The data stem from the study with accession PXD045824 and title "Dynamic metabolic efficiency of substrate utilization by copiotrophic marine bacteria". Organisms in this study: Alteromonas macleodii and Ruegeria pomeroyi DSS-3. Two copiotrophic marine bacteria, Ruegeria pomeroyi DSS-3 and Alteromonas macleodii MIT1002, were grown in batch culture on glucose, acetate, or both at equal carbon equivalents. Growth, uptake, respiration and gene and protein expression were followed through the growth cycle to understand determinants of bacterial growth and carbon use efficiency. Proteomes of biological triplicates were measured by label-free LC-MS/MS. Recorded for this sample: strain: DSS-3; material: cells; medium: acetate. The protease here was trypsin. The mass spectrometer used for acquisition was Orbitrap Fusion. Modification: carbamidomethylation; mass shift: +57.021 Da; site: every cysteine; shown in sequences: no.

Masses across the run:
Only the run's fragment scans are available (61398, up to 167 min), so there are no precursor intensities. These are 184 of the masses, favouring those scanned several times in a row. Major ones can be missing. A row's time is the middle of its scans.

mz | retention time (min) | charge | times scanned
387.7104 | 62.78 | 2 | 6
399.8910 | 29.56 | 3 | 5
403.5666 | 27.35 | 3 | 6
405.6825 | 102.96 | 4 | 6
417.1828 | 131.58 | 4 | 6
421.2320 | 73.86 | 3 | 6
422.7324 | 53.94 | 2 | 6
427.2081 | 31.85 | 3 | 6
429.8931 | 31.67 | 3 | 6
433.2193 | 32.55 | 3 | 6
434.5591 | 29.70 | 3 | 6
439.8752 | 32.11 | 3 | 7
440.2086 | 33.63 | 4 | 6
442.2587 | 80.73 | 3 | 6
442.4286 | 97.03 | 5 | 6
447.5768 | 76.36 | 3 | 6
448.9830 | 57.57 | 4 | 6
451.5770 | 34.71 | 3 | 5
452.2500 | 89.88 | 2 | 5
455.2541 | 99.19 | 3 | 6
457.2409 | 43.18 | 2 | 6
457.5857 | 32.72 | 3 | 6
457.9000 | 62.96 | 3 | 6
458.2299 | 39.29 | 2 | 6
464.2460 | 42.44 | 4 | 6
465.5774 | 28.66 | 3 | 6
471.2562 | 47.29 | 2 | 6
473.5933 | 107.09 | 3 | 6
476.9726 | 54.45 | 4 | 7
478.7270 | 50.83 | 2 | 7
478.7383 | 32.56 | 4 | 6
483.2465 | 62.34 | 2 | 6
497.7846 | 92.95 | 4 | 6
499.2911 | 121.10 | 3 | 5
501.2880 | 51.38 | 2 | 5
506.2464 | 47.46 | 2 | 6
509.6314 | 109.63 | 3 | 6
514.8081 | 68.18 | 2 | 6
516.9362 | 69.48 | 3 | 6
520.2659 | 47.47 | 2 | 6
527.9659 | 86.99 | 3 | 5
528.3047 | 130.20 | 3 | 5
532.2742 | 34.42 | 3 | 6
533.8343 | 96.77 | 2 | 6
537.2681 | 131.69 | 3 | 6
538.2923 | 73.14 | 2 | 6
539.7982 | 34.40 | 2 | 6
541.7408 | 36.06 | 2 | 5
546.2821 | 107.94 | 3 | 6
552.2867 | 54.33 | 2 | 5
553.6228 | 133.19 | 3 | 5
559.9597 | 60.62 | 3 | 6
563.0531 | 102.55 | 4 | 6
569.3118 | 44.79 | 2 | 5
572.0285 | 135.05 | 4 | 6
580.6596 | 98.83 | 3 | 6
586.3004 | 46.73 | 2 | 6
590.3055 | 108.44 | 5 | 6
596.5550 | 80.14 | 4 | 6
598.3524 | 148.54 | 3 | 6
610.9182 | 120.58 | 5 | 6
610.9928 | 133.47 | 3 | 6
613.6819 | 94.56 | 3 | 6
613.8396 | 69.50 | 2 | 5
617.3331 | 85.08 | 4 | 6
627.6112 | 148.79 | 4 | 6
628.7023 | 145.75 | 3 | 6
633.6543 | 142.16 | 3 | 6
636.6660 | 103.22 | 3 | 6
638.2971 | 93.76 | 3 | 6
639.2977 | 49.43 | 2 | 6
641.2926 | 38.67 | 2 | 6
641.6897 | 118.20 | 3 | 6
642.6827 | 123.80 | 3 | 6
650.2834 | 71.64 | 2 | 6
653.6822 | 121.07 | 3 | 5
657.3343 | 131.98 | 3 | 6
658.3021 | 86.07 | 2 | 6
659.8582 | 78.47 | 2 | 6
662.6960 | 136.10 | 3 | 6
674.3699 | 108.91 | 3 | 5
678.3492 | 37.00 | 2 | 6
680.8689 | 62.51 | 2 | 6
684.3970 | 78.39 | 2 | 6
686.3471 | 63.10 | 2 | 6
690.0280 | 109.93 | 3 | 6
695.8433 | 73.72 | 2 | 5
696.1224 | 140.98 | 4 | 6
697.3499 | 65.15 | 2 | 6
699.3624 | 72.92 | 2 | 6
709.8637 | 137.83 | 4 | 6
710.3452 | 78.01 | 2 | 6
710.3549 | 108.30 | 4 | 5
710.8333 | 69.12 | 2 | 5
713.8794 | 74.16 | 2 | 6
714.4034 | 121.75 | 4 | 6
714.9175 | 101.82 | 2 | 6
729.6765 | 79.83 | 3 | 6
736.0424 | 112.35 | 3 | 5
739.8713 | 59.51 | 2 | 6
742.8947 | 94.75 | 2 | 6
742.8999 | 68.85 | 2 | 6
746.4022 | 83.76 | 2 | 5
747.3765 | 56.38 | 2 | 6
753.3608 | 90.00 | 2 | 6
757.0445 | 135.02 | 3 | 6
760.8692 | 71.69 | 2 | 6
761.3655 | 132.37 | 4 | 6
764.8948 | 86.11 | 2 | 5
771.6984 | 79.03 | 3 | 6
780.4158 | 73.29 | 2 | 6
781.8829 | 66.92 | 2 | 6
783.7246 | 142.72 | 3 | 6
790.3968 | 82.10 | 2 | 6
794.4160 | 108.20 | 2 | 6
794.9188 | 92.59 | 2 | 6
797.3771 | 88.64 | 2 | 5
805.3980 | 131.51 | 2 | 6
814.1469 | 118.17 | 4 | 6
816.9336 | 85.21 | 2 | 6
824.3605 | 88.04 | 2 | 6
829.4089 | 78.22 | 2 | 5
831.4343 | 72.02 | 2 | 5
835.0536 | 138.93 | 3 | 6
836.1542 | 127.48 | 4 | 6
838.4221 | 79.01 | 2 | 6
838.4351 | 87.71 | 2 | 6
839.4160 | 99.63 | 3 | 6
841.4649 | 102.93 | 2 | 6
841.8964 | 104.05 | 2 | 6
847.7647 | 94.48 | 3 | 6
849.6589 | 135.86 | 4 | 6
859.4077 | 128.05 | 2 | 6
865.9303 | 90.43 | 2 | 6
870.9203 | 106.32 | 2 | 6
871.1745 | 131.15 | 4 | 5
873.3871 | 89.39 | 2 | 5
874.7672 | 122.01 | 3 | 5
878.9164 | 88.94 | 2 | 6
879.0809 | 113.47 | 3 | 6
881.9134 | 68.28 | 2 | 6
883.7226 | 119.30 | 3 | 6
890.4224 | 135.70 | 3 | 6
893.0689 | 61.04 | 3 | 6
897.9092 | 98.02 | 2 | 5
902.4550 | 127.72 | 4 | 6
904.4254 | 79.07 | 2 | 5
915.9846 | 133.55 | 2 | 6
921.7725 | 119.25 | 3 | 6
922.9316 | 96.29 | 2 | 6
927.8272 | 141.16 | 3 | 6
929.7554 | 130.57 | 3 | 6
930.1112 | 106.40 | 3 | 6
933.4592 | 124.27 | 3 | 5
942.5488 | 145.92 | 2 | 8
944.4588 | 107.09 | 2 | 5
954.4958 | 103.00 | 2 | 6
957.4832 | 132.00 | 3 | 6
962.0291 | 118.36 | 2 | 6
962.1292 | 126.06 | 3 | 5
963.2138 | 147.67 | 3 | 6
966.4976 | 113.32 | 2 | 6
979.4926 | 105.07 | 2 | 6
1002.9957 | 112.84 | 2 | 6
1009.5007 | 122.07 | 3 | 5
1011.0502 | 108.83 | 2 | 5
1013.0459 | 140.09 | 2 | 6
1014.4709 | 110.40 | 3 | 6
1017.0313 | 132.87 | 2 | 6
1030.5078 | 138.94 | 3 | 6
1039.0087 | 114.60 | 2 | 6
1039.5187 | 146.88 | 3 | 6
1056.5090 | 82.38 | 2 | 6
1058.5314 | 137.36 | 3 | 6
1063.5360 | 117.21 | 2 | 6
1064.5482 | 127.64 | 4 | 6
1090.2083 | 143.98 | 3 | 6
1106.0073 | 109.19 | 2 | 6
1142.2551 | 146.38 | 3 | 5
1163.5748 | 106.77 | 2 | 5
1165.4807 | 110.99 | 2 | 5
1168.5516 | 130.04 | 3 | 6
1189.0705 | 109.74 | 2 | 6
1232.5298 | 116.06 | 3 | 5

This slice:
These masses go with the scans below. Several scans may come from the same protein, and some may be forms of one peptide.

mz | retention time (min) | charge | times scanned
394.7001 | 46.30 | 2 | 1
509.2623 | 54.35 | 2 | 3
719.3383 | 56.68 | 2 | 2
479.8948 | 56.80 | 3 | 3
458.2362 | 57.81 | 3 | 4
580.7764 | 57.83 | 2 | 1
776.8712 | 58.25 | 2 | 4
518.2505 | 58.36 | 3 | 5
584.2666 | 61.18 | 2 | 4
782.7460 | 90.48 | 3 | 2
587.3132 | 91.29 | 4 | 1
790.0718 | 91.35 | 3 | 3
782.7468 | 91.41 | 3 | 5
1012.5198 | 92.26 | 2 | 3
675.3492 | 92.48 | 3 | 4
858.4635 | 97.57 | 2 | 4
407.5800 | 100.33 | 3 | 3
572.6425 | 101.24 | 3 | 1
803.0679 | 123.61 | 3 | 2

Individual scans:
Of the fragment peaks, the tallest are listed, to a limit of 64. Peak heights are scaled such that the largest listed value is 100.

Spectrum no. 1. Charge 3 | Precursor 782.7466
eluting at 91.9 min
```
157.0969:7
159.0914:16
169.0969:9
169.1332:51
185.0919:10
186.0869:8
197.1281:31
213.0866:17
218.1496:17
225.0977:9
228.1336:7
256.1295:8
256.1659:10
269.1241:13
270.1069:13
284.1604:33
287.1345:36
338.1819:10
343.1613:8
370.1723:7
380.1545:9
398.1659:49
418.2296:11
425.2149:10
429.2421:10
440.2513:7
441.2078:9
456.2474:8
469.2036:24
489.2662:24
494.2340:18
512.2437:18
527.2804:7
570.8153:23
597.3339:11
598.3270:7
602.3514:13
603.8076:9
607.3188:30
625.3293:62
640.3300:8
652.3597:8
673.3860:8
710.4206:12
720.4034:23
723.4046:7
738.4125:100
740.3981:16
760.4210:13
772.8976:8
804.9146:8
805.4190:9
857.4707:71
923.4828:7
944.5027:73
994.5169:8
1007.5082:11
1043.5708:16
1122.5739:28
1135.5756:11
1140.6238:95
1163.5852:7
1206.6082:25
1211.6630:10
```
Best match: ISHSSLLPDGQAPVSPSAIAAEAK (99%)
Matched peaks: int SP-CO (157.0969), int AP (169.0969), int PV-CO (169.1332), int SP (185.0919), int GQ (186.0869), int PV (197.1281), int PD (213.0866), y2 (218.1496), int SH (225.0977), int PSA (256.1295), int AIA (256.1659), int PDG (270.1069), int PVS (284.1604), b3 (338.1819), int SPSA (343.1613), int PDGQ (398.1659), y4 (418.2296), b4 (425.2149), y9²⁺ (429.2421), int PSAIA (440.2513), int PDGQA (469.2036), y5 (489.2662), b5-H2O (494.2340), b5 (512.2437), y12²⁺ (570.8153), y13-H2O²⁺ (597.3339), y6 (602.3514), b12²⁺ (603.8076), b6-H2O (607.3188), b6 (625.3293), y7 (673.3860), a7 (710.4206), b7-H2O (720.4034), b7 (738.4125), y8 (760.4210), y17²⁺ (804.9146), y17²⁺ M+1 (805.4190), y9 (857.4707), y10 (944.5027), b10 (1007.5082), y11 (1043.5708), b11 (1135.5756), y12 (1140.6238), b12 (1206.6082), y13 (1211.6630)

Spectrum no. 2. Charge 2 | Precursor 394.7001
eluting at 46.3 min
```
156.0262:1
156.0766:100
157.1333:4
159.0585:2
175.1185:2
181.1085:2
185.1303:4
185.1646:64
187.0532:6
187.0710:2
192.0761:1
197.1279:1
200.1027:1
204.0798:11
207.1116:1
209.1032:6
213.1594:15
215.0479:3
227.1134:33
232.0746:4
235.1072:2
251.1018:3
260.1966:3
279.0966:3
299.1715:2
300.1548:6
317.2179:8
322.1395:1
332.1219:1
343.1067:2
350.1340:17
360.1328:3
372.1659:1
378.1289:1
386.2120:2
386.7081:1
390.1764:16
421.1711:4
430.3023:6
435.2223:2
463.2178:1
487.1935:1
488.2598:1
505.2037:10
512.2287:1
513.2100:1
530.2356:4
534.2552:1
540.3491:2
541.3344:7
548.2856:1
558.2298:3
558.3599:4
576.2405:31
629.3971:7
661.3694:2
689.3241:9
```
Best match: VLADYAH (99%)
Matched peaks: y1 (156.0766), a2 (185.1646), int AD (187.0710), int YA-CO (207.1116), y2-H2O (209.1032), b2 (213.1594), y2 (227.1134), int YA (235.1072), int DY-CO (251.1018), int DY (279.0966), int LAD (300.1548), int ADY (350.1340), y3-H2O (372.1659), y3 (390.1764), int ADYA (421.1711), int LADY (463.2178), y4-H2O (487.1935), y4 (505.2037), y5-H2O (558.2298), y5 (576.2405), y6 (689.3241)

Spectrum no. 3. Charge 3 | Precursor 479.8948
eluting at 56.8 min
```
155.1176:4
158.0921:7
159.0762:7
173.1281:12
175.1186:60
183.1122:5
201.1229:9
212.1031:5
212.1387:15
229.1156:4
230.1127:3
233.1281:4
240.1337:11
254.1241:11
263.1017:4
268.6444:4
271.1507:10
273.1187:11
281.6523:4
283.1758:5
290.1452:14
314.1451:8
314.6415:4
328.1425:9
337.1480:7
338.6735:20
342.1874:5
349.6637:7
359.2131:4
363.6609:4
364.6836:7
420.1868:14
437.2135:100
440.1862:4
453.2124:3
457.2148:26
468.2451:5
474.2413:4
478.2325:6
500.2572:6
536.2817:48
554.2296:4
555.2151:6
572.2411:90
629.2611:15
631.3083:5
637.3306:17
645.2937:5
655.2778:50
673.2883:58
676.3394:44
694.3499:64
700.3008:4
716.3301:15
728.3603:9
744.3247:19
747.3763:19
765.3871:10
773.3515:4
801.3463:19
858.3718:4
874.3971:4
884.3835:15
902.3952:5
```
Best match: NRADDTAGTVFDR (99%)
Matched peaks: y1-NH3 (158.0921), int GT (159.0762), int TV-CO (173.1281), y1 (175.1186), int TV-H2O (183.1122), int TV (201.1229), int TAG-H2O (212.1031), int TAG (230.1127), b2-NH3 (254.1241), int FD (263.1017), y4²⁺ (268.6444), b2 (271.1507), y2-NH3 (273.1187), y2 (290.1452), b6-H2O²⁺ (328.1425), b6²⁺ (337.1480), y6-H2O²⁺ (338.6735), b3 (342.1874), b7-H2O²⁺ (363.6609), y3-NH3 (420.1868), y3 (437.2135), b4-NH3 (440.1862), b4 (457.2148), y4 (536.2817), b5-H2O (554.2296), b5-NH3 (555.2151), b5 (572.2411), y5 (637.3306), a6 (645.2937), b6-H2O (655.2778), b6 (673.2883), y6-H2O (676.3394), y6 (694.3499), a7 (716.3301), b7 (744.3247), y7-H2O (747.3763), y7 (765.3871), a8 (773.3515), b8 (801.3463), a9 (874.3971), b9-H2O (884.3835), b9 (902.3952)

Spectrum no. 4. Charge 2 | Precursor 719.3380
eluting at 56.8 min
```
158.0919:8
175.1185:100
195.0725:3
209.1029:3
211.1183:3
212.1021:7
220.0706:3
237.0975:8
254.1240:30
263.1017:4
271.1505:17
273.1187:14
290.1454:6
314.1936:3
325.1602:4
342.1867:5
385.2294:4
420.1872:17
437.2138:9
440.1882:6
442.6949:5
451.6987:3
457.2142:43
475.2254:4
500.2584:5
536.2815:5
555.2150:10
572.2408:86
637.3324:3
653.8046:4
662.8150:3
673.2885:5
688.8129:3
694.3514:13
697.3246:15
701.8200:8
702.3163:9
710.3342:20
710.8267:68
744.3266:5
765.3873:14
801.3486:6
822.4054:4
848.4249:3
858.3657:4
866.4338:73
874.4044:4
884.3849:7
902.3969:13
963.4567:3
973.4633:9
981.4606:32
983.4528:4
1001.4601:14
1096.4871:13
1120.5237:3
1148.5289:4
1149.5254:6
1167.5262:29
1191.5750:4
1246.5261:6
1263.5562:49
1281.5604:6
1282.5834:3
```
The same neutral mass as scan 3, at another charge and at about the same time. Shared peaks include scan 3's b9, y1, y2, y3, y4, y5, y6 and y7.
Best match: NRADDTAGTVFDR (99%)
Matched peaks: y1-NH3 (158.0919), y1 (175.1185), b2-NH3 (254.1240), int FD (263.1017), b2 (271.1505), y2-NH3 (273.1187), y2 (290.1454), a3 (314.1936), b3-NH3 (325.1602), b3 (342.1867), y3-NH3 (420.1872), y3 (437.2138), b4-NH3 (440.1882), b9-H2O²⁺ (442.6949), b9²⁺ (451.6987), b4 (457.2142), y4 (536.2815), b5-NH3 (555.2150), b5 (572.2408), y5 (637.3324), y12-NH3²⁺ (653.8046), b6 (673.2885), y6 (694.3514), precursor-H2O²⁺ (710.3342), precursor-NH3²⁺ (710.8267), b7 (744.3266), y7 (765.3873), b8 (801.3486), y8-H2O (848.4249), y8 (866.4338), a9 (874.4044), b9-H2O (884.3849), b9 (902.3969), y9-H2O (963.4567), a10 (973.4633), y9 (981.4606), b10-H2O (983.4528), b10 (1001.4601), y10 (1096.4871), b11 (1148.5289), b11 M+1 (1149.5254), y11 (1167.5262), b12-NH3 (1246.5261), b12 (1263.5562)

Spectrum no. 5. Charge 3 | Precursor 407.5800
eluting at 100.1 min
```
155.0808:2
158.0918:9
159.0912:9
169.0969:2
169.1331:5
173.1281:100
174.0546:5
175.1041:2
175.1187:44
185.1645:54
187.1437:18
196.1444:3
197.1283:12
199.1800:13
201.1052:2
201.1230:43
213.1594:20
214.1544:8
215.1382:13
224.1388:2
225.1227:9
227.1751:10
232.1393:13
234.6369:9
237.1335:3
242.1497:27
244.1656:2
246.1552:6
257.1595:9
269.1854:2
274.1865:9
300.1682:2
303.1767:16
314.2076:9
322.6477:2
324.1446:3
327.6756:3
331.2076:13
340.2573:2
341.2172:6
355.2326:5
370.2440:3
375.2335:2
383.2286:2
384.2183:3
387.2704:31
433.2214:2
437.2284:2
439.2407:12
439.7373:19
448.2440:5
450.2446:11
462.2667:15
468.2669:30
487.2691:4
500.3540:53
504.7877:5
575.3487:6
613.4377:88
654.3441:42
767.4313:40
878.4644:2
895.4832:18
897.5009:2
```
Best match: IVIQLWHVGR (99%)
Matched peaks: y1-NH3 (158.0918), W immonium (159.0912), y1 (175.1187), a2 (185.1645), b2 (213.1594), y2 (232.1393), y4²⁺ (234.6369), y5²⁺ (327.6756), y3 (331.2076), int VIQ (341.2172), int IQL (355.2326), y6²⁺ (384.2183), int LWH (437.2284), y7-NH3²⁺ (439.7373), y7²⁺ (448.2440), y4 (468.2669), y8²⁺ (504.7877), y5 (654.3441), y6 (767.4313), y7-NH3 (878.4644), y7 (895.4832)

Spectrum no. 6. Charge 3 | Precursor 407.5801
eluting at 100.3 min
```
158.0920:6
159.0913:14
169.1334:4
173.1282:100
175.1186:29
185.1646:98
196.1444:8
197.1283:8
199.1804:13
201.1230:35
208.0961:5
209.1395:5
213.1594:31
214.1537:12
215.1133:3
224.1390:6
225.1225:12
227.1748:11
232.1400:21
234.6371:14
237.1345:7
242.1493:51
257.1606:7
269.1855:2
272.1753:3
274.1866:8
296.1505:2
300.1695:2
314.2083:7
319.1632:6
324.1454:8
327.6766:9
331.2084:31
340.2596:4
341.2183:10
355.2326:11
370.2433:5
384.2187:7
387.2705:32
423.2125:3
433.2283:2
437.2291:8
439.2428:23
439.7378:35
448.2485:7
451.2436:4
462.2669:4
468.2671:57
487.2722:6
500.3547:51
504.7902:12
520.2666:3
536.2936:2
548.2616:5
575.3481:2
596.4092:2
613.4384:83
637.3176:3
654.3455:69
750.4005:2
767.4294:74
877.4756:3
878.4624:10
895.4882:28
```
Same precursor as scan 5 and at about the same time. The peaks in common include scan 5's y4²⁺, y5, y5²⁺, y6, y6²⁺, y7, y7²⁺ and y8²⁺.
Best match: IVIQLWHVGR (99%)
Matched peaks: y1-NH3 (158.0920), W immonium (159.0913), y1 (175.1186), a2 (185.1646), int HV-CO (209.1395), b2 (213.1594), int IQ-CO (214.1537), y2-NH3 (215.1133), y2 (232.1400), y4²⁺ (234.6371), int HV (237.1345), int IQ (242.1493), int LW-CO (272.1753), int WH-CO (296.1505), int LW (300.1695), y5-NH3²⁺ (319.1632), int WH (324.1454), y5²⁺ (327.6766), y3 (331.2084), int VIQ (341.2183), int IQL (355.2326), y6²⁺ (384.2187), int WHV (423.2125), int LWH (437.2291), y7-NH3²⁺ (439.7378), y7²⁺ (448.2485), y4-NH3 (451.2436), y4 (468.2671), y8²⁺ (504.7902), int LWHV (536.2936), y5-NH3 (637.3176), y5 (654.3455), y6-NH3 (750.4005), y6 (767.4294), y7-NH3 (878.4624), y7 (895.4882)

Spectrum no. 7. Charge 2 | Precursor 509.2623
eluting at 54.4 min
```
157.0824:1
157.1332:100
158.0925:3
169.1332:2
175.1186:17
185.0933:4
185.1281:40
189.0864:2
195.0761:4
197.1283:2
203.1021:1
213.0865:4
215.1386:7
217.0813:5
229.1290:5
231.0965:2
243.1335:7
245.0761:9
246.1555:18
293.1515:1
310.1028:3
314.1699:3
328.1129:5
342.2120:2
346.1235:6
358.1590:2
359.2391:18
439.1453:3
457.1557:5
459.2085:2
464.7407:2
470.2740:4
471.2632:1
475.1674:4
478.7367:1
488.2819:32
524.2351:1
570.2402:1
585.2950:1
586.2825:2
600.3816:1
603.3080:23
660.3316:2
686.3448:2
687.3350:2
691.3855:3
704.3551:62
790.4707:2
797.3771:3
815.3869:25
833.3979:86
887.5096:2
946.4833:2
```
Best match: ALETDEIAR (99%)
Matched peaks: a2 (157.1332), y1-NH3 (158.0925), y1 (175.1186), b2 (185.1281), int TD-CO (189.0864), int ET-CO (203.1021), int ET-H2O (213.0865), int LE-CO (215.1386), int TD (217.0813), y2-NH3 (229.1290), int ET (231.0965), int LE (243.1335), int DE (245.0761), y2 (246.1555), y5-H2O²⁺ (293.1515), b3 (314.1699), int ETD-H2O (328.1129), y3-NH3 (342.2120), int ETD (346.1235), int DEI (358.1590), y3 (359.2391), int LETD (459.2085), y8-H2O²⁺ (464.7407), y4-H2O (470.2740), int ETDE (475.1674), y4 (488.2819), y5-H2O (585.2950), y5-NH3 (586.2825), y5 (603.3080), y6-H2O (686.3448), y6-NH3 (687.3350), y6 (704.3551), y7-H2O (815.3869), y7 (833.3979), y8 (946.4833)

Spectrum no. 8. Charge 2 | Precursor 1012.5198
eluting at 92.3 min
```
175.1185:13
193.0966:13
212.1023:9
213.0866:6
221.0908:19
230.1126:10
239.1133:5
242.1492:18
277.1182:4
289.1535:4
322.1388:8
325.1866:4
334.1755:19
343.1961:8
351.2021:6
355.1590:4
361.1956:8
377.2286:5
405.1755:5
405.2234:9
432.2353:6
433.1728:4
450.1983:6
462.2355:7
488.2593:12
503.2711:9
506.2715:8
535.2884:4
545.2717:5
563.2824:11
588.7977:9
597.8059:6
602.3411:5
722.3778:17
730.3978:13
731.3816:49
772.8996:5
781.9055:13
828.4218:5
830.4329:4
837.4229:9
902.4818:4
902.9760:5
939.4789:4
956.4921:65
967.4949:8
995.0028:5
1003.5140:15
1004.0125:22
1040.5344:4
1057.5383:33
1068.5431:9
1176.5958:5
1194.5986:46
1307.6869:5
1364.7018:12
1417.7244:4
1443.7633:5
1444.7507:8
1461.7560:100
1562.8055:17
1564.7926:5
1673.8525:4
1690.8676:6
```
Best match: GYIQTPGIHTPEQVAAWR (99%)
Matched peaks: y1 (175.1185), a2 (193.0966), int QT-H2O (212.1023), b2 (221.0908), int QT (230.1126), int HT (239.1133), int IQ (242.1492), int IQT-H2O (325.1866), b3 (334.1755), int IQT (343.1961), int PEQ (355.1590), y2 (361.1956), int PGIH (405.2234), y3 (432.2353), b4 (462.2355), y4 (503.2711), int PGIHT (506.2715), a5 (535.2884), b5-H2O (545.2717), b5 (563.2824), y10-H2O²⁺ (588.7977), y10²⁺ (597.8059), y5 (602.3411), y13-H2O²⁺ (722.3778), y6 (730.3978), y13²⁺ (731.3816), y14-H2O²⁺ (772.8996), y14²⁺ (781.9055), b8 (830.4329), y15-NH3²⁺ (837.4229), y16²⁺ (902.4818), y16²⁺ M+1 (902.9760), y8 (956.4921), b9 (967.4949), precursor-H2O²⁺ (1003.5140), precursor-NH3²⁺ (1004.0125), y9 (1057.5383), b10 (1068.5431), y10-H2O (1176.5958), y10 (1194.5986), y11 (1307.6869), y12 (1364.7018), y13 (1461.7560), y14 (1562.8055), y15-NH3 (1673.8525), y15 (1690.8676)

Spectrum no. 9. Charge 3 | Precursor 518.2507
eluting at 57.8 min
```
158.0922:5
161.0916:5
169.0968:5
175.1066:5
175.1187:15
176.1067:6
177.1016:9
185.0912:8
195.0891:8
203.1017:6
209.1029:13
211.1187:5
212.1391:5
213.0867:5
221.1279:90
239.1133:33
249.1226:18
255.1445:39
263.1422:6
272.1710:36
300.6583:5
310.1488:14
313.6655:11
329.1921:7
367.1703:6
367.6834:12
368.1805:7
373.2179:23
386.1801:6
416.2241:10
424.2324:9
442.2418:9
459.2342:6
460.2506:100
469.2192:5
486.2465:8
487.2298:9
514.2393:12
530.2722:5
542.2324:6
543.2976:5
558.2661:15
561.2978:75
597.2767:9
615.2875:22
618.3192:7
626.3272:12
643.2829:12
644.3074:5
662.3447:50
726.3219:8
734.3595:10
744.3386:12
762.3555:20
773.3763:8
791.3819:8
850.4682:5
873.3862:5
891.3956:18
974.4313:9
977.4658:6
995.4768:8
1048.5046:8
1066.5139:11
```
Best match: TFTHAGFETTSTPR (99%)
Matched peaks: y1-NH3 (158.0922), int TT-CO (175.1066), y1 (175.1187), int TT-H2O (185.0912), int TT (203.1017), int HA (209.1029), int TH-CO (211.1187), a2 (221.1279), int TH (239.1133), b2 (249.1226), y2-NH3 (255.1445), y2 (272.1710), int THA (310.1488), int THAG (367.1703), y3 (373.2179), int FTH (386.1801), y4-H2O (442.2418), a4 (459.2342), y4 (460.2506), b4-H2O (469.2192), b4 (487.2298), a5 (530.2722), b5 (558.2661), y5 (561.2978), b6-H2O (597.2767), b6 (615.2875), y6 (662.3447), a7 (734.3595), b7-H2O (744.3386), b7 (762.3555), y7-H2O (773.3763), y7 (791.3819), b8-H2O (873.3862), b8 (891.3956), b9-H2O (974.4313), y9-H2O (977.4658), y9 (995.4768), y10-H2O (1048.5046), y10 (1066.5139)

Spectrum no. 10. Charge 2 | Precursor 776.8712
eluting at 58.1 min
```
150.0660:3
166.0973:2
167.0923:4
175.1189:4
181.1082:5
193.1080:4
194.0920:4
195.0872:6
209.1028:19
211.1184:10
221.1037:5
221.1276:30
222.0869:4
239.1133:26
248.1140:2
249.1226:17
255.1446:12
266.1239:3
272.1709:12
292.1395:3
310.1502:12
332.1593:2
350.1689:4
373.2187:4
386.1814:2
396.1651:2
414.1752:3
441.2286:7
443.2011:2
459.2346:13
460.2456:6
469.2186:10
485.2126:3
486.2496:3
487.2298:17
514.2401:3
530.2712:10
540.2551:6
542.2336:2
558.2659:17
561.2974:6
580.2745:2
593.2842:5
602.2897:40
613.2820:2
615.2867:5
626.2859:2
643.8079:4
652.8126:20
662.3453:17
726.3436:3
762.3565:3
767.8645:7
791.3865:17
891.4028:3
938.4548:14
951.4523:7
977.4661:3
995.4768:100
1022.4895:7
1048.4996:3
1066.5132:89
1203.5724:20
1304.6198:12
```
Same neutral mass as scan 9, in a different charge state and at about the same time. The peaks in common include that scan's y2, y3, y4, y5, y6, y7, y9 and y10.
Best match: TFTHAGFETTSTPR (99%)
Matched peaks: y1 (175.1189), int HA-CO (181.1082), int HA (209.1028), int TH-CO (211.1184), int TH-H2O (221.1037), a2 (221.1276), int TH (239.1133), b2 (249.1226), y2-NH3 (255.1446), int HAG (266.1239), y2 (272.1709), int THA-H2O (292.1395), int THA (310.1502), b3-H2O (332.1593), b3 (350.1689), y3 (373.2187), int FTH (386.1814), a4 (459.2346), y4 (460.2456), b4-H2O (469.2186), b4 (487.2298), a5 (530.2712), b5-H2O (540.2551), b5 (558.2659), y5 (561.2974), y11-H2O²⁺ (593.2842), y11²⁺ (602.2897), b6 (615.2867), y12-H2O²⁺ (643.8079), y12²⁺ (652.8126), y6 (662.3453), y13²⁺ (726.3436), b7 (762.3565), precursor-H2O²⁺ (767.8645), y7 (791.3865), b8 (891.4028), y8 (938.4548), y9-H2O (977.4661), y9 (995.4768), y10-H2O (1048.4996), y10 (1066.5132), y11 (1203.5724), y12 (1304.6198)

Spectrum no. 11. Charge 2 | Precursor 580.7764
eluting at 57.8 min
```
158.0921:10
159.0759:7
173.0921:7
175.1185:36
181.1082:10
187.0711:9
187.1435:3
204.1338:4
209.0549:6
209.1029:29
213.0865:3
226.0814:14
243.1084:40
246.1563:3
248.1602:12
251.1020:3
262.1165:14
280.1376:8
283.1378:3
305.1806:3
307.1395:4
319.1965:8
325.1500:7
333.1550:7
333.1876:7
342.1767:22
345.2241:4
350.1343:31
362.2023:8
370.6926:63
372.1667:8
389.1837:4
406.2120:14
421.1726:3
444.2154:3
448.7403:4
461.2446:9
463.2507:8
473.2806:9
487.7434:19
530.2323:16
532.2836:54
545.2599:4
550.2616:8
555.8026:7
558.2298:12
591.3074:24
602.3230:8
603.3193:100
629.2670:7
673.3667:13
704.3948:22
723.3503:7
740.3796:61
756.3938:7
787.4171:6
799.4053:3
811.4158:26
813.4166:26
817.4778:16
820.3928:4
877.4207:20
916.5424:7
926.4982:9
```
Best match: ADYAHAAQSAR (99%)
Matched peaks: y1-NH3 (158.0921), a2 (159.0759), y1 (175.1185), int AH-CO (181.1082), b2 (187.0711), int AH (209.1029), y2 (246.1563), int AHA (280.1376), y3 (333.1876), b3 (350.1343), y7²⁺ (370.6926), int YAH (372.1667), y8²⁺ (406.2120), b4 (421.1726), y4-NH3 (444.2154), y4 (461.2446), y9²⁺ (487.7434), a5 (530.2323), y5 (532.2836), y10²⁺ (545.2599), b5 (558.2298), y6 (603.3193), b6 (629.2670), y7-NH3 (723.3503), y7 (740.3796), y8 (811.4158)

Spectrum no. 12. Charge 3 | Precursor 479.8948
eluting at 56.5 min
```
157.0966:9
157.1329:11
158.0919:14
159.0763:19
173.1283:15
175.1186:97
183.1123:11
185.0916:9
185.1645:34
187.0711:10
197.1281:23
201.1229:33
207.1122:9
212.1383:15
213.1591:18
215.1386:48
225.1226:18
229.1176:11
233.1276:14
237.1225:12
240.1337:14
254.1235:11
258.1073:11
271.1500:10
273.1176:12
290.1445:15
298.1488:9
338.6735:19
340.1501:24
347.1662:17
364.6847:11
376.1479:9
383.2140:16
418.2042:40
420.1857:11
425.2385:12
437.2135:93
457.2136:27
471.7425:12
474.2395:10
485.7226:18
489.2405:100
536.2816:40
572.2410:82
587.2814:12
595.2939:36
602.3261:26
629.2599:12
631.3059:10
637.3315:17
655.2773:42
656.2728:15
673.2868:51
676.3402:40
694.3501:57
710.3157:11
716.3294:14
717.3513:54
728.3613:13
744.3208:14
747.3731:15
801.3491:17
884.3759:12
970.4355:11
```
Same precursor as scan 3 and at about the same time. Shared peaks include scan 3's b7, b8, y1, y2, y3, y4, y5 and y6.
Best match: NRADDTAGTVFDR (99%)
Matched peaks: y1-NH3 (158.0919), int GT (159.0763), int TV-CO (173.1283), y1 (175.1186), int TV-H2O (183.1123), int AD (187.0711), int TV (201.1229), b2-NH3 (254.1235), b2 (271.1500), y2-NH3 (273.1176), y2 (290.1445), y6-H2O²⁺ (338.6735), y3-NH3 (420.1857), y3 (437.2135), b4 (457.2136), y4 (536.2816), b5 (572.2410), y5 (637.3315), b6-H2O (655.2773), b6 (673.2868), y6-H2O (676.3402), y6 (694.3501), a7 (716.3294), b7 (744.3208), y7-H2O (747.3731), b8 (801.3491), b9-H2O (884.3759)

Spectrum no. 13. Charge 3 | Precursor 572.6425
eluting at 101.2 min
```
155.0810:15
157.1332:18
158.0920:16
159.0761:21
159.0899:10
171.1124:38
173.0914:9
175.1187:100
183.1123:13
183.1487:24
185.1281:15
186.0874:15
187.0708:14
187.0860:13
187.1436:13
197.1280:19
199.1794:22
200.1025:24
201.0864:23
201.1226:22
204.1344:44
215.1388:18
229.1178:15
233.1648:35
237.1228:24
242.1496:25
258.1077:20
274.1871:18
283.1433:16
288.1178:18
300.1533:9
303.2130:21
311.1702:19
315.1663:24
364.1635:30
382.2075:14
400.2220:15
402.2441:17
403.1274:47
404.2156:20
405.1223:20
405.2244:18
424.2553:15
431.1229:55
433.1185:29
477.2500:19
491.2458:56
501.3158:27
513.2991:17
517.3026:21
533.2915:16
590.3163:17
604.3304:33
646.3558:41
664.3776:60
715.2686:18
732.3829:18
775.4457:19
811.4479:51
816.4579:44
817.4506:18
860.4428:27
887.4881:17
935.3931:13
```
Best match: ASAGLLITEGAQISAEGK (99%)
Matched peaks: b2 (159.0761), y2 (204.1344), y5-H2O²⁺ (237.1228), int AGL (242.1496), int EGA (258.1077), int TEG (288.1178), y3-H2O (315.1663), b5-H2O (382.2075), b5 (400.2220), y4 (404.2156), y5 (491.2458), b6 (513.2991), y6 (604.3304), y7 (732.3829), y9 (860.4428)

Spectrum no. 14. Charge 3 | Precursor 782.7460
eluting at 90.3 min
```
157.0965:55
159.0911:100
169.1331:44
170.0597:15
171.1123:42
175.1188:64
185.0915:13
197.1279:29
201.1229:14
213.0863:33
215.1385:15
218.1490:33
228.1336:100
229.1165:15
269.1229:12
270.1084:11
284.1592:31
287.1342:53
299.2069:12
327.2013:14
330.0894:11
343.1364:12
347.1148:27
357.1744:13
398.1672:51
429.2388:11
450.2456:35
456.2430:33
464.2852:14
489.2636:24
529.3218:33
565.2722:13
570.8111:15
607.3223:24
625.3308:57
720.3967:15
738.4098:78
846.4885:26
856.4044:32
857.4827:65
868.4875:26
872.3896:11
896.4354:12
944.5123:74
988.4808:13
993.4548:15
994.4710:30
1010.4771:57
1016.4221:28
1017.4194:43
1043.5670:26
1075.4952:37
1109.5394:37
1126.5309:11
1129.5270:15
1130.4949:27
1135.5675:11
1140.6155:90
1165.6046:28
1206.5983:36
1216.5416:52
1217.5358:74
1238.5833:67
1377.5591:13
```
The same precursor as scan 1, but 2 min earlier. The peaks in common include that scan's y2, y5, y9, y9²⁺, y10, y11, y12 and y12²⁺.
Best match: ISHSSLLPDGQAPVSPSAIAAEAK (90%)
Matched peaks: b2 (201.1229), y2 (218.1490), int PDG (270.1084), int PVS (284.1592), int AIAA (327.2013), int PDGQ (398.1672), y9²⁺ (429.2388), y5 (489.2636), y12²⁺ (570.8111), b6-H2O (607.3223), b6 (625.3308), b7-H2O (720.3967), b7 (738.4098), y9 (857.4827), y10 (944.5123), y11 (1043.5670), b11 (1135.5675), y12 (1140.6155), b12 (1206.5983)

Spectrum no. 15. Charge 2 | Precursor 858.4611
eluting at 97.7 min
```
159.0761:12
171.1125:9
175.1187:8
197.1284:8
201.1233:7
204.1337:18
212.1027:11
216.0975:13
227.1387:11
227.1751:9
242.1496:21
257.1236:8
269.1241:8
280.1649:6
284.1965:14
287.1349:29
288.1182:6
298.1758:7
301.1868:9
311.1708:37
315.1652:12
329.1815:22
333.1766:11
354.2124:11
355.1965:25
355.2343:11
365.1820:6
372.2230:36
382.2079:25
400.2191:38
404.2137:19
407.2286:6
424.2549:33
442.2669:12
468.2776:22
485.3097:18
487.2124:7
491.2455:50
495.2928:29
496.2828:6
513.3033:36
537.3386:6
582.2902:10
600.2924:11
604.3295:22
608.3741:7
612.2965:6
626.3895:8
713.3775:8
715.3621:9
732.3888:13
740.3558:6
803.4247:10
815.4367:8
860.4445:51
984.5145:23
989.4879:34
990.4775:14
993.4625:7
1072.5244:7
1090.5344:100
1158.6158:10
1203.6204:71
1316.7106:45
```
The same neutral mass as scan 13, in a different charge state, but 4 min earlier. The peaks in common include scan 13's b5, b6, y2, y4, y5, y6, y7 and y9.
Best match: ASAGLLITEGAQISAEGK (99%)
Matched peaks: b2 (159.0761), int GL (171.1125), int IS (201.1233), y2 (204.1337), b3-H2O (212.1027), int SAG (216.0975), int LL (227.1751), int QI (242.1496), int GAQ (257.1236), b4-H2O (269.1241), int GLL (284.1965), b4 (287.1349), int TEG (288.1182), int QIS-H2O (311.1708), y3-H2O (315.1652), int QIS (329.1815), y3 (333.1766), int AGLL (355.2343), a5 (372.2230), b5-H2O (382.2079), b5 (400.2191), y4 (404.2137), a6 (485.3097), y5 (491.2455), b6-H2O (495.2928), b6 (513.3033), y6 (604.3295), b7-H2O (608.3741), b7 (626.3895), y7-NH3 (715.3621), y7 (732.3888), y8 (803.4247), y9 (860.4445), y10 (989.4879), y11-H2O (1072.5244), y11 (1090.5344), y12 (1203.6204), y13 (1316.7106)

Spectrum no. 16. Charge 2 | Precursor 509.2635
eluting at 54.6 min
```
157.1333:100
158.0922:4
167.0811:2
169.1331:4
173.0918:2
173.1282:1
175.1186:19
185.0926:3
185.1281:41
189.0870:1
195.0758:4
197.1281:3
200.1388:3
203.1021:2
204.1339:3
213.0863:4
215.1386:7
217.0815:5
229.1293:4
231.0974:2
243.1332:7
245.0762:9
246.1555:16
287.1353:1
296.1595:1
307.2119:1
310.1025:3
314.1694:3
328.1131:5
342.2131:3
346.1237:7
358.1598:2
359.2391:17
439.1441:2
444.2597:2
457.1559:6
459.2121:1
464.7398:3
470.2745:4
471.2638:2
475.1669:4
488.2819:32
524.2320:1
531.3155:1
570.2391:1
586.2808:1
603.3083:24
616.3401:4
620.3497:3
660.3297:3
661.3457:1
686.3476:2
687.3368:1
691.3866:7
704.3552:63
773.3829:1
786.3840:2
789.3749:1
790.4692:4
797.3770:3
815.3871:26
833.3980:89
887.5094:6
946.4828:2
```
Same precursor as scan 7 and at about the same time. The peaks in common include scan 7's y1, y2, y3, y4, y5, y6, y7 and y8.
Best match: ALETDEIAR (99%)
Matched peaks: a2 (157.1333), y1-NH3 (158.0922), y1 (175.1186), b2 (185.1281), int TD-CO (189.0870), int ET-CO (203.1021), int ET-H2O (213.0863), int LE-CO (215.1386), int TD (217.0815), y2-NH3 (229.1293), int ET (231.0974), int LE (243.1332), int DE (245.0762), y2 (246.1555), b3-H2O (296.1595), b3 (314.1694), int ETD-H2O (328.1131), y3-NH3 (342.2131), int ETD (346.1237), int DEI (358.1598), y3 (359.2391), y8-H2O²⁺ (464.7398), y4-H2O (470.2745), int ETDE (475.1669), y4 (488.2819), y5-NH3 (586.2808), y5 (603.3083), y6-H2O (686.3476), y6 (704.3552), y7-H2O (815.3871), y7 (833.3980), y8 (946.4828)

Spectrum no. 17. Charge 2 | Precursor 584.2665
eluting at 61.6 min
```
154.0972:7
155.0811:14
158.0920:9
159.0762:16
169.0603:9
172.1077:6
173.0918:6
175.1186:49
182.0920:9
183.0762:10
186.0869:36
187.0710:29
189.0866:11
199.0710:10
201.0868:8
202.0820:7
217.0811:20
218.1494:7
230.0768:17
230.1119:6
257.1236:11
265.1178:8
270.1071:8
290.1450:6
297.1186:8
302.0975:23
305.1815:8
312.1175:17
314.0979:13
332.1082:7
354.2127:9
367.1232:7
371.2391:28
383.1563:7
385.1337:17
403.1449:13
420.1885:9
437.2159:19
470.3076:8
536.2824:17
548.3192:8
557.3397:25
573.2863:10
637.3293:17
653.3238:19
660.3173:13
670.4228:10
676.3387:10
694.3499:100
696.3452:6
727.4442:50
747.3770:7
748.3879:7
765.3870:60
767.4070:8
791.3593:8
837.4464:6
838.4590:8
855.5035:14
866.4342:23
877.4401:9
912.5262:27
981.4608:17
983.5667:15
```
Compared with scan 4, the neutral mass is about 270.14 Da lighter. The peaks in common include scan 4's y2, y3, y4, y5, y6, y7, y8 and y9. Shifted by that mass: scan 4's b4 to 187.0710 (b2 here), b5 to 302.0975 (b3 here), b6 to 403.1449 (b4 here).
Best match: ADDTAGTVFDR (99%)
Matched peaks: int TA-H2O (155.0811), y1-NH3 (158.0920), a2 (159.0762), b2-H2O (169.0603), int TA (173.0918), y1 (175.1186), b2 (187.0710), int DT-CO (189.0866), int DT-H2O (199.0710), int DT (217.0811), int TAG (230.1119), y2 (290.1450), b3 (302.0975), int DDT-H2O (314.0979), int DDT (332.1082), b4-H2O (385.1337), b4 (403.1449), y3-NH3 (420.1885), y3 (437.2159), y4 (536.2824), y5 (637.3293), y6-H2O (676.3387), y6 (694.3499), y7-H2O (747.3770), y7 (765.3870), y8 (866.4342), y9 (981.4608)
Another precursor seems to contribute: ANAGQGLSVPVR/2 at m/z 584.82, with b2 (186.0869), b3 (257.1236), y3 (371.2391), y4 (470.3076), y5 (557.3397), y6 (670.4228), y7 (727.4442), y8 (855.5035), y9 (912.5262), y10 (983.5667)

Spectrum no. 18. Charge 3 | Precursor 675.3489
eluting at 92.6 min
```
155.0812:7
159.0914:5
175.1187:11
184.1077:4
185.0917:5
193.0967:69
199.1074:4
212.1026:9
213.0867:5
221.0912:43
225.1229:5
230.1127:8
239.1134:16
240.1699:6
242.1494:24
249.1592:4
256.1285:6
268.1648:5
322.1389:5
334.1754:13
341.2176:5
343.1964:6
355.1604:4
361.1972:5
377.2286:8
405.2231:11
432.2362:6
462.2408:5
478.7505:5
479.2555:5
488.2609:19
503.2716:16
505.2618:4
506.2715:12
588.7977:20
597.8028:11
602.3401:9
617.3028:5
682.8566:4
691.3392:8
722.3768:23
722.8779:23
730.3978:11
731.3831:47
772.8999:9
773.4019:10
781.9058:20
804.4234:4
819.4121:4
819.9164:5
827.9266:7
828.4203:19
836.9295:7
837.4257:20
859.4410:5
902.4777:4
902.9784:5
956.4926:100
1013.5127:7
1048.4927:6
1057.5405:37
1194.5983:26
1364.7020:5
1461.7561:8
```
Same neutral mass as scan 8, at another charge and at about the same time. The peaks in common include that scan's y9, y10, y10²⁺, y12, y13, y13²⁺, y14²⁺ and y16²⁺.
Best match: GYIQTPGIHTPEQVAAWR (99%)
Matched peaks: int PG (155.0812), W immonium (159.0914), y1 (175.1187), a2 (193.0967), int TP (199.1074), int QT-H2O (212.1026), b2 (221.0912), int QT (230.1127), int HT (239.1134), int IQ (242.1494), int TPG (256.1285), int PGI (268.1648), b3 (334.1754), int IQT (343.1964), int PEQ (355.1604), y2 (361.1972), int PGIH (405.2231), y3 (432.2362), y8²⁺ (478.7505), y8²⁺ M+1 (479.2555), y4 (503.2716), int PGIHT (506.2715), y10-H2O²⁺ (588.7977), y10²⁺ (597.8028), y5 (602.3401), y12²⁺ (682.8566), y13-H2O²⁺ (722.3768), y13-H2O²⁺ M+1 (722.8779), y6 (730.3978), y13²⁺ (731.3831), y14-H2O²⁺ (772.8999), y14-H2O²⁺ M+1 (773.4019), y14²⁺ (781.9058), y15-H2O²⁺ (836.9295), y15-NH3²⁺ (837.4257), y7 (859.4410), y16²⁺ (902.4777), y16²⁺ M+1 (902.9784), y8 (956.4926), y9 (1057.5405), y10 (1194.5983), y12 (1364.7020), y13 (1461.7561)
Another precursor seems to contribute: DGMDELWEQTK/2 at m/z 676.29, with y4 (505.2618), y5 (691.3392), y6 (804.4234), y8 (1048.4927)

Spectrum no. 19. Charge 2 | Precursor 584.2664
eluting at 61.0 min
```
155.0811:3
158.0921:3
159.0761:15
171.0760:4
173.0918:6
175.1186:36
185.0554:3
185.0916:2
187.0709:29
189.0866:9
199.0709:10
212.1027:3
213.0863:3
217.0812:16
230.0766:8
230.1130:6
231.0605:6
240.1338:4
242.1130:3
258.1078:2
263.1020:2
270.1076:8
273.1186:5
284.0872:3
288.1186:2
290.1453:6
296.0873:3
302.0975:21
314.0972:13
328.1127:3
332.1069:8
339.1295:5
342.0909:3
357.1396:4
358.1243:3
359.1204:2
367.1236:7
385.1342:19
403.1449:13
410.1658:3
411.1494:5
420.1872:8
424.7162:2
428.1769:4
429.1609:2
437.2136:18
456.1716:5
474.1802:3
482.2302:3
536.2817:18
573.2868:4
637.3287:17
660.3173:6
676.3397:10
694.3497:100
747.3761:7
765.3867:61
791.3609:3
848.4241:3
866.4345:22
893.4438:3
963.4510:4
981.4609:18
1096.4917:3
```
Same precursor as scan 17. The peaks in common include scan 17's y2, y3, y4, y5, y6, y7, y8 and y9.
Best match: ADDTAGTVFDR (99%)
Matched peaks: int TA-H2O (155.0811), y1-NH3 (158.0921), a2 (159.0761), int TA (173.0918), y1 (175.1186), b2 (187.0709), int DT-CO (189.0866), int DT-H2O (199.0709), int TAG-H2O (212.1027), int DT (217.0812), int TAG (230.1130), int DD (231.0605), int FD (263.1020), int DTA-H2O (270.1076), y2-NH3 (273.1186), b3-H2O (284.0872), int DTA (288.1186), y2 (290.1453), b3 (302.0975), int DDT-H2O (314.0972), int DDT (332.1069), b4-H2O (385.1342), b4 (403.1449), y3-NH3 (420.1872), y8-H2O²⁺ (424.7162), y3 (437.2136), b5-H2O (456.1716), b5 (474.1802), y9-H2O²⁺ (482.2302), y4 (536.2817), y5 (637.3287), y6-H2O (676.3397), y6 (694.3497), y7-H2O (747.3761), y7 (765.3867), y8-H2O (848.4241), y8 (866.4345), y9-H2O (963.4510), y9 (981.4609), y10 (1096.4917)

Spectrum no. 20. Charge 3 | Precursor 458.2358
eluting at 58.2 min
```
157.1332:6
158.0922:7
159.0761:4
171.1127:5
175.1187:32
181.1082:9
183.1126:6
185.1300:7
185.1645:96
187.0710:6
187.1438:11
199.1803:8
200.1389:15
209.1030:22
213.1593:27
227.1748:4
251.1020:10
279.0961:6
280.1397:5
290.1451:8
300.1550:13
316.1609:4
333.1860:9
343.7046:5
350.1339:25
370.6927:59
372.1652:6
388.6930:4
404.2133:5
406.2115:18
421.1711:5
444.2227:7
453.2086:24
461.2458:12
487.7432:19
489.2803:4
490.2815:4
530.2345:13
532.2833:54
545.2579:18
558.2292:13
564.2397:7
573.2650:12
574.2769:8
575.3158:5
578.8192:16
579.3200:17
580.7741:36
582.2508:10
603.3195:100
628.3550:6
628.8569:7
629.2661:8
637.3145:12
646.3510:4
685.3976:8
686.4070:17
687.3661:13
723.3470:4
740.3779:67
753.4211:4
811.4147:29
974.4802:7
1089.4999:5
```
Compared with scan 11, this peptide measures about 212.15 Da heavier. The peaks in common include scan 11's y5, y6, y7, y7²⁺, y8, y8²⁺, y9²⁺ and y10²⁺.
Best match: VLADYAHAAQSAR (99%)
Matched peaks: int LA-CO (157.1332), y1-NH3 (158.0922), int SA (159.0761), y1 (175.1187), int AH-CO (181.1082), int LA (185.1300), a2 (185.1645), int AD (187.0710), int AH (209.1030), b2 (213.1593), int DY-CO (251.1020), int DY (279.0961), int AHA (280.1397), int LAD (300.1550), y3-NH3 (316.1609), y3 (333.1860), int ADY (350.1339), y7²⁺ (370.6927), int YAH (372.1652), y8²⁺ (406.2115), int ADYA (421.1711), y4-NH3 (444.2227), y4 (461.2458), y9²⁺ (487.7432), y5 (532.2833), y10²⁺ (545.2579), y11²⁺ (580.7741), y6 (603.3195), y12²⁺ (637.3145), y7-NH3 (723.3470), y7 (740.3779), y8 (811.4147), y9 (974.4802), y10 (1089.4999)

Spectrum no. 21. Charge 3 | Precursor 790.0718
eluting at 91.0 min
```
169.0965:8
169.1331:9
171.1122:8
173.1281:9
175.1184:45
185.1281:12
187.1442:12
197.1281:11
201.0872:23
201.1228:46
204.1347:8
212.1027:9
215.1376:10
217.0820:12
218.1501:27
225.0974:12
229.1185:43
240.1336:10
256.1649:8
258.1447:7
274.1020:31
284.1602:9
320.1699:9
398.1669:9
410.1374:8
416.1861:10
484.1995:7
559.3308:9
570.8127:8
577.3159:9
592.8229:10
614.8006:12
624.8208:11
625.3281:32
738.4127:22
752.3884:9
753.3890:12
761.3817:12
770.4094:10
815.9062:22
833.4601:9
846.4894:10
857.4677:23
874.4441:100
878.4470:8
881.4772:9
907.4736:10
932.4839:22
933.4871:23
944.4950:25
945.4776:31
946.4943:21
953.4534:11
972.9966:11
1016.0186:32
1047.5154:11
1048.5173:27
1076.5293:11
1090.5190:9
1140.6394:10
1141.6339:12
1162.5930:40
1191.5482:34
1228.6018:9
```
Best match: ISHSSLLPDGQAPVSPSAIAAEAK with a sodium ion in place of a proton (+21.982 Da) (unlocalised) (40%) / something else (60%)
Matched peaks: a2 (173.1281), b2 (201.1228), y2 (218.1501), int AIA (256.1649), int PVS (284.1602), b3-H2O (320.1699), y12²⁺ (570.8127), b12²⁺ (614.8006), b6 (625.3281), b7 (738.4127), y17²⁺ (815.9062), y9 (857.4677), y10 (944.4950), y21²⁺ (1016.0186), y12 (1140.6394), y12 M+1 (1141.6339), b12 (1228.6018)

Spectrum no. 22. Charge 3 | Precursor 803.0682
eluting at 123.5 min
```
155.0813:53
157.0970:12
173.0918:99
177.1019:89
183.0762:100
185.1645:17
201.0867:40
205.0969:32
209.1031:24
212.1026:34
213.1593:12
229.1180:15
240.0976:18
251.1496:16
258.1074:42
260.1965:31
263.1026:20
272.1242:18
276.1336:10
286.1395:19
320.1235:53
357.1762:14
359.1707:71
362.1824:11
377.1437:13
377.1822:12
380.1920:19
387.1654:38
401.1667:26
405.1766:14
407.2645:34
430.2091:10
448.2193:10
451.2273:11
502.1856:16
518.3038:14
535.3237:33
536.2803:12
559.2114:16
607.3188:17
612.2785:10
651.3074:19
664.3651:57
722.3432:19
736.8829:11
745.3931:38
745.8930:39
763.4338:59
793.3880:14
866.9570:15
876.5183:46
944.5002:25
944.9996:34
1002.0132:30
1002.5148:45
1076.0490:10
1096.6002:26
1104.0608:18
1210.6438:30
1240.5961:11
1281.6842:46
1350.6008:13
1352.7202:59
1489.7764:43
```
Best match: EAGFDGVEIHAANGYLVEQFLK (99%)
Matched peaks: int GV (157.0970), a2 (173.0918), int GF-CO (177.1019), b2-H2O (183.0762), int LV-CO (185.1645), b2 (201.0867), int GF (205.0969), int HA (209.1031), int LV (213.1593), int VE (229.1180), b3-H2O (240.0976), int IH (251.1496), b3 (258.1074), y2 (260.1965), int FD (263.1026), int DGV (272.1242), int QF (276.1336), int GVE (286.1395), int GFD (320.1235), int VEQ (357.1762), int EIH-H2O (362.1824), int GFDG (377.1437), a4 (377.1822), int EIH (380.1920), b4-H2O (387.1654), int DGVE (401.1667), b4 (405.1766), y3 (407.2645), int NGYL (448.2193), int EIHA (451.2273), y4 (535.3237), b6-H2O (559.2114), y5 (664.3651), y13-NH3²⁺ (736.8829), y13²⁺ (745.3931), y13²⁺ M+1 (745.8930), y6 (763.4338), y7 (876.5183), y17²⁺ (944.5002), y17²⁺ M+1 (944.9996), y18²⁺ (1002.0132), y18²⁺ M+1 (1002.5148), y9 (1096.6002), y20²⁺ (1104.0608), y10 (1210.6438), y11 (1281.6842), b14-H2O (1350.6008), y12 (1352.7202), y13 (1489.7764)

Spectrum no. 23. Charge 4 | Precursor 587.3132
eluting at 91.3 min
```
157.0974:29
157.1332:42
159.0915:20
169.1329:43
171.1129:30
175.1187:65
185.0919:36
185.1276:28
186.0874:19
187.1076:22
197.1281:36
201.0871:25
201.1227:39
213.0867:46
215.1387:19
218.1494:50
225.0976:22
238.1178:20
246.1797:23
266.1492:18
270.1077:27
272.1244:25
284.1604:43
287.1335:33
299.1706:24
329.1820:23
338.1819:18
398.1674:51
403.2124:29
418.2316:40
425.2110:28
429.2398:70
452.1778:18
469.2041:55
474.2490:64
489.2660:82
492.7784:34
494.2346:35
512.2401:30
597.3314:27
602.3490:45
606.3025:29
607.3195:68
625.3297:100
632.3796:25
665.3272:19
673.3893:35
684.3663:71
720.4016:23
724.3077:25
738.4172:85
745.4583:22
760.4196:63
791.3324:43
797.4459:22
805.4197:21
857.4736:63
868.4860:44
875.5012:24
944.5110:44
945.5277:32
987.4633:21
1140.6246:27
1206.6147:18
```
The same neutral mass as scan 1, in a different charge state. The peaks in common include scan 1's y5, y6, y7, y8, y9, y9²⁺, y10 and y12.
Best match: ISHSSLLPDGQAPVSPSAIAAEAK (99%)
Matched peaks: int SP-CO (157.0974), int AI-CO (157.1332), int PV-CO (169.1329), int SP (185.0919), int AI (185.1276), int GQ (186.0874), int VS (187.1076), int PV (197.1281), int AE (201.0871), b2 (201.1227), int PD (213.0867), y2 (218.1494), int SH (225.0976), int PVS-H2O (266.1492), int PDG (270.1077), int SPS (272.1244), int PVS (284.1604), y3-H2O (329.1820), b3 (338.1819), int PDGQ (398.1674), y4 (418.2316), b4 (425.2110), y9²⁺ (429.2398), int PDGQA (469.2041), y5 (489.2660), b5-H2O (494.2346), b5 (512.2401), y13-H2O²⁺ (597.3314), y6 (602.3490), b6-H2O (607.3195), b6 (625.3297), y7 (673.3893), b7-H2O (720.4016), b7 (738.4172), y8 (760.4196), y9 (857.4736), y10 (944.5110), y12 (1140.6246), b12 (1206.6147)

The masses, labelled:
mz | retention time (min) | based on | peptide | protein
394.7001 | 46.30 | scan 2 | VLADYAH | NADH-dependent flavin oxidoreductase, Oye family (Q5LQ81)
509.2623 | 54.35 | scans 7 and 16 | ALETDEIAR | NADH-dependent flavin oxidoreductase, Oye family (Q5LQ81)
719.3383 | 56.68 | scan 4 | NRADDTAGTVFDR | NADH-dependent flavin oxidoreductase, Oye family (Q5LQ81)
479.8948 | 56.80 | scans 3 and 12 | NRADDTAGTVFDR | NADH-dependent flavin oxidoreductase, Oye family (Q5LQ81)
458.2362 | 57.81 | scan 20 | VLADYAHAAQSAR | NADH-dependent flavin oxidoreductase, Oye family (Q5LQ81)
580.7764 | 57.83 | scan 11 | ADYAHAAQSAR | NADH-dependent flavin oxidoreductase, Oye family (Q5LQ81)
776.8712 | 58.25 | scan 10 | TFTHAGFETTSTPR | NADH-dependent flavin oxidoreductase, Oye family (Q5LQ81)
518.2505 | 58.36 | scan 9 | TFTHAGFETTSTPR | NADH-dependent flavin oxidoreductase, Oye family (Q5LQ81)
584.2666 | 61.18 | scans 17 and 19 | ADDTAGTVFDR | NADH-dependent flavin oxidoreductase, Oye family (Q5LQ81)
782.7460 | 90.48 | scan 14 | ISHSSLLPDGQAPVSPSAIAAEAK | NADH-dependent flavin oxidoreductase, Oye family (Q5LQ81)
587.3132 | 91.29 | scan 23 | ISHSSLLPDGQAPVSPSAIAAEAK | NADH-dependent flavin oxidoreductase, Oye family (Q5LQ81)
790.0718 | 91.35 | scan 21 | ISHSSLLPDGQAPVSPSAIAAEAK, carrying a sodium ion in place of a proton (+21.982 Da) at an undetermined site (only a guess) | NADH-dependent flavin oxidoreductase, Oye family (Q5LQ81), if the peptide is right
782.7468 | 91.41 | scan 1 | ISHSSLLPDGQAPVSPSAIAAEAK | NADH-dependent flavin oxidoreductase, Oye family (Q5LQ81)
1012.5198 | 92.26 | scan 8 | GYIQTPGIHTPEQVAAWR | NADH-dependent flavin oxidoreductase, Oye family (Q5LQ81)
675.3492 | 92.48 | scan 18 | GYIQTPGIHTPEQVAAWR | NADH-dependent flavin oxidoreductase, Oye family (Q5LQ81)
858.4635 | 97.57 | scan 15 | ASAGLLITEGAQISAEGK | NADH-dependent flavin oxidoreductase, Oye family (Q5LQ81)
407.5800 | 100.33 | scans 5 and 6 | IVIQLWHVGR | NADH-dependent flavin oxidoreductase, Oye family (Q5LQ81)
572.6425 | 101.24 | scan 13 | ASAGLLITEGAQISAEGK | NADH-dependent flavin oxidoreductase, Oye family (Q5LQ81)
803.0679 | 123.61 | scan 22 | EAGFDGVEIHAANGYLVEQFLK | NADH-dependent flavin oxidoreductase, Oye family (Q5LQ81)

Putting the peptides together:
- Scans 1, 2, 3, 4, 5, 6, 7, 8, 9, 10, 11, 12, 13, 14, 15, 16, 17, 18, 19, 20, 22 and 23: 12 peptides of NADH-dependent flavin oxidoreductase, Oye family (SPO2615, Q5LQ81). These scans cover residues 28-40, 49-84 and 97-188 of its 358 residues. Scan 21 may belong here too.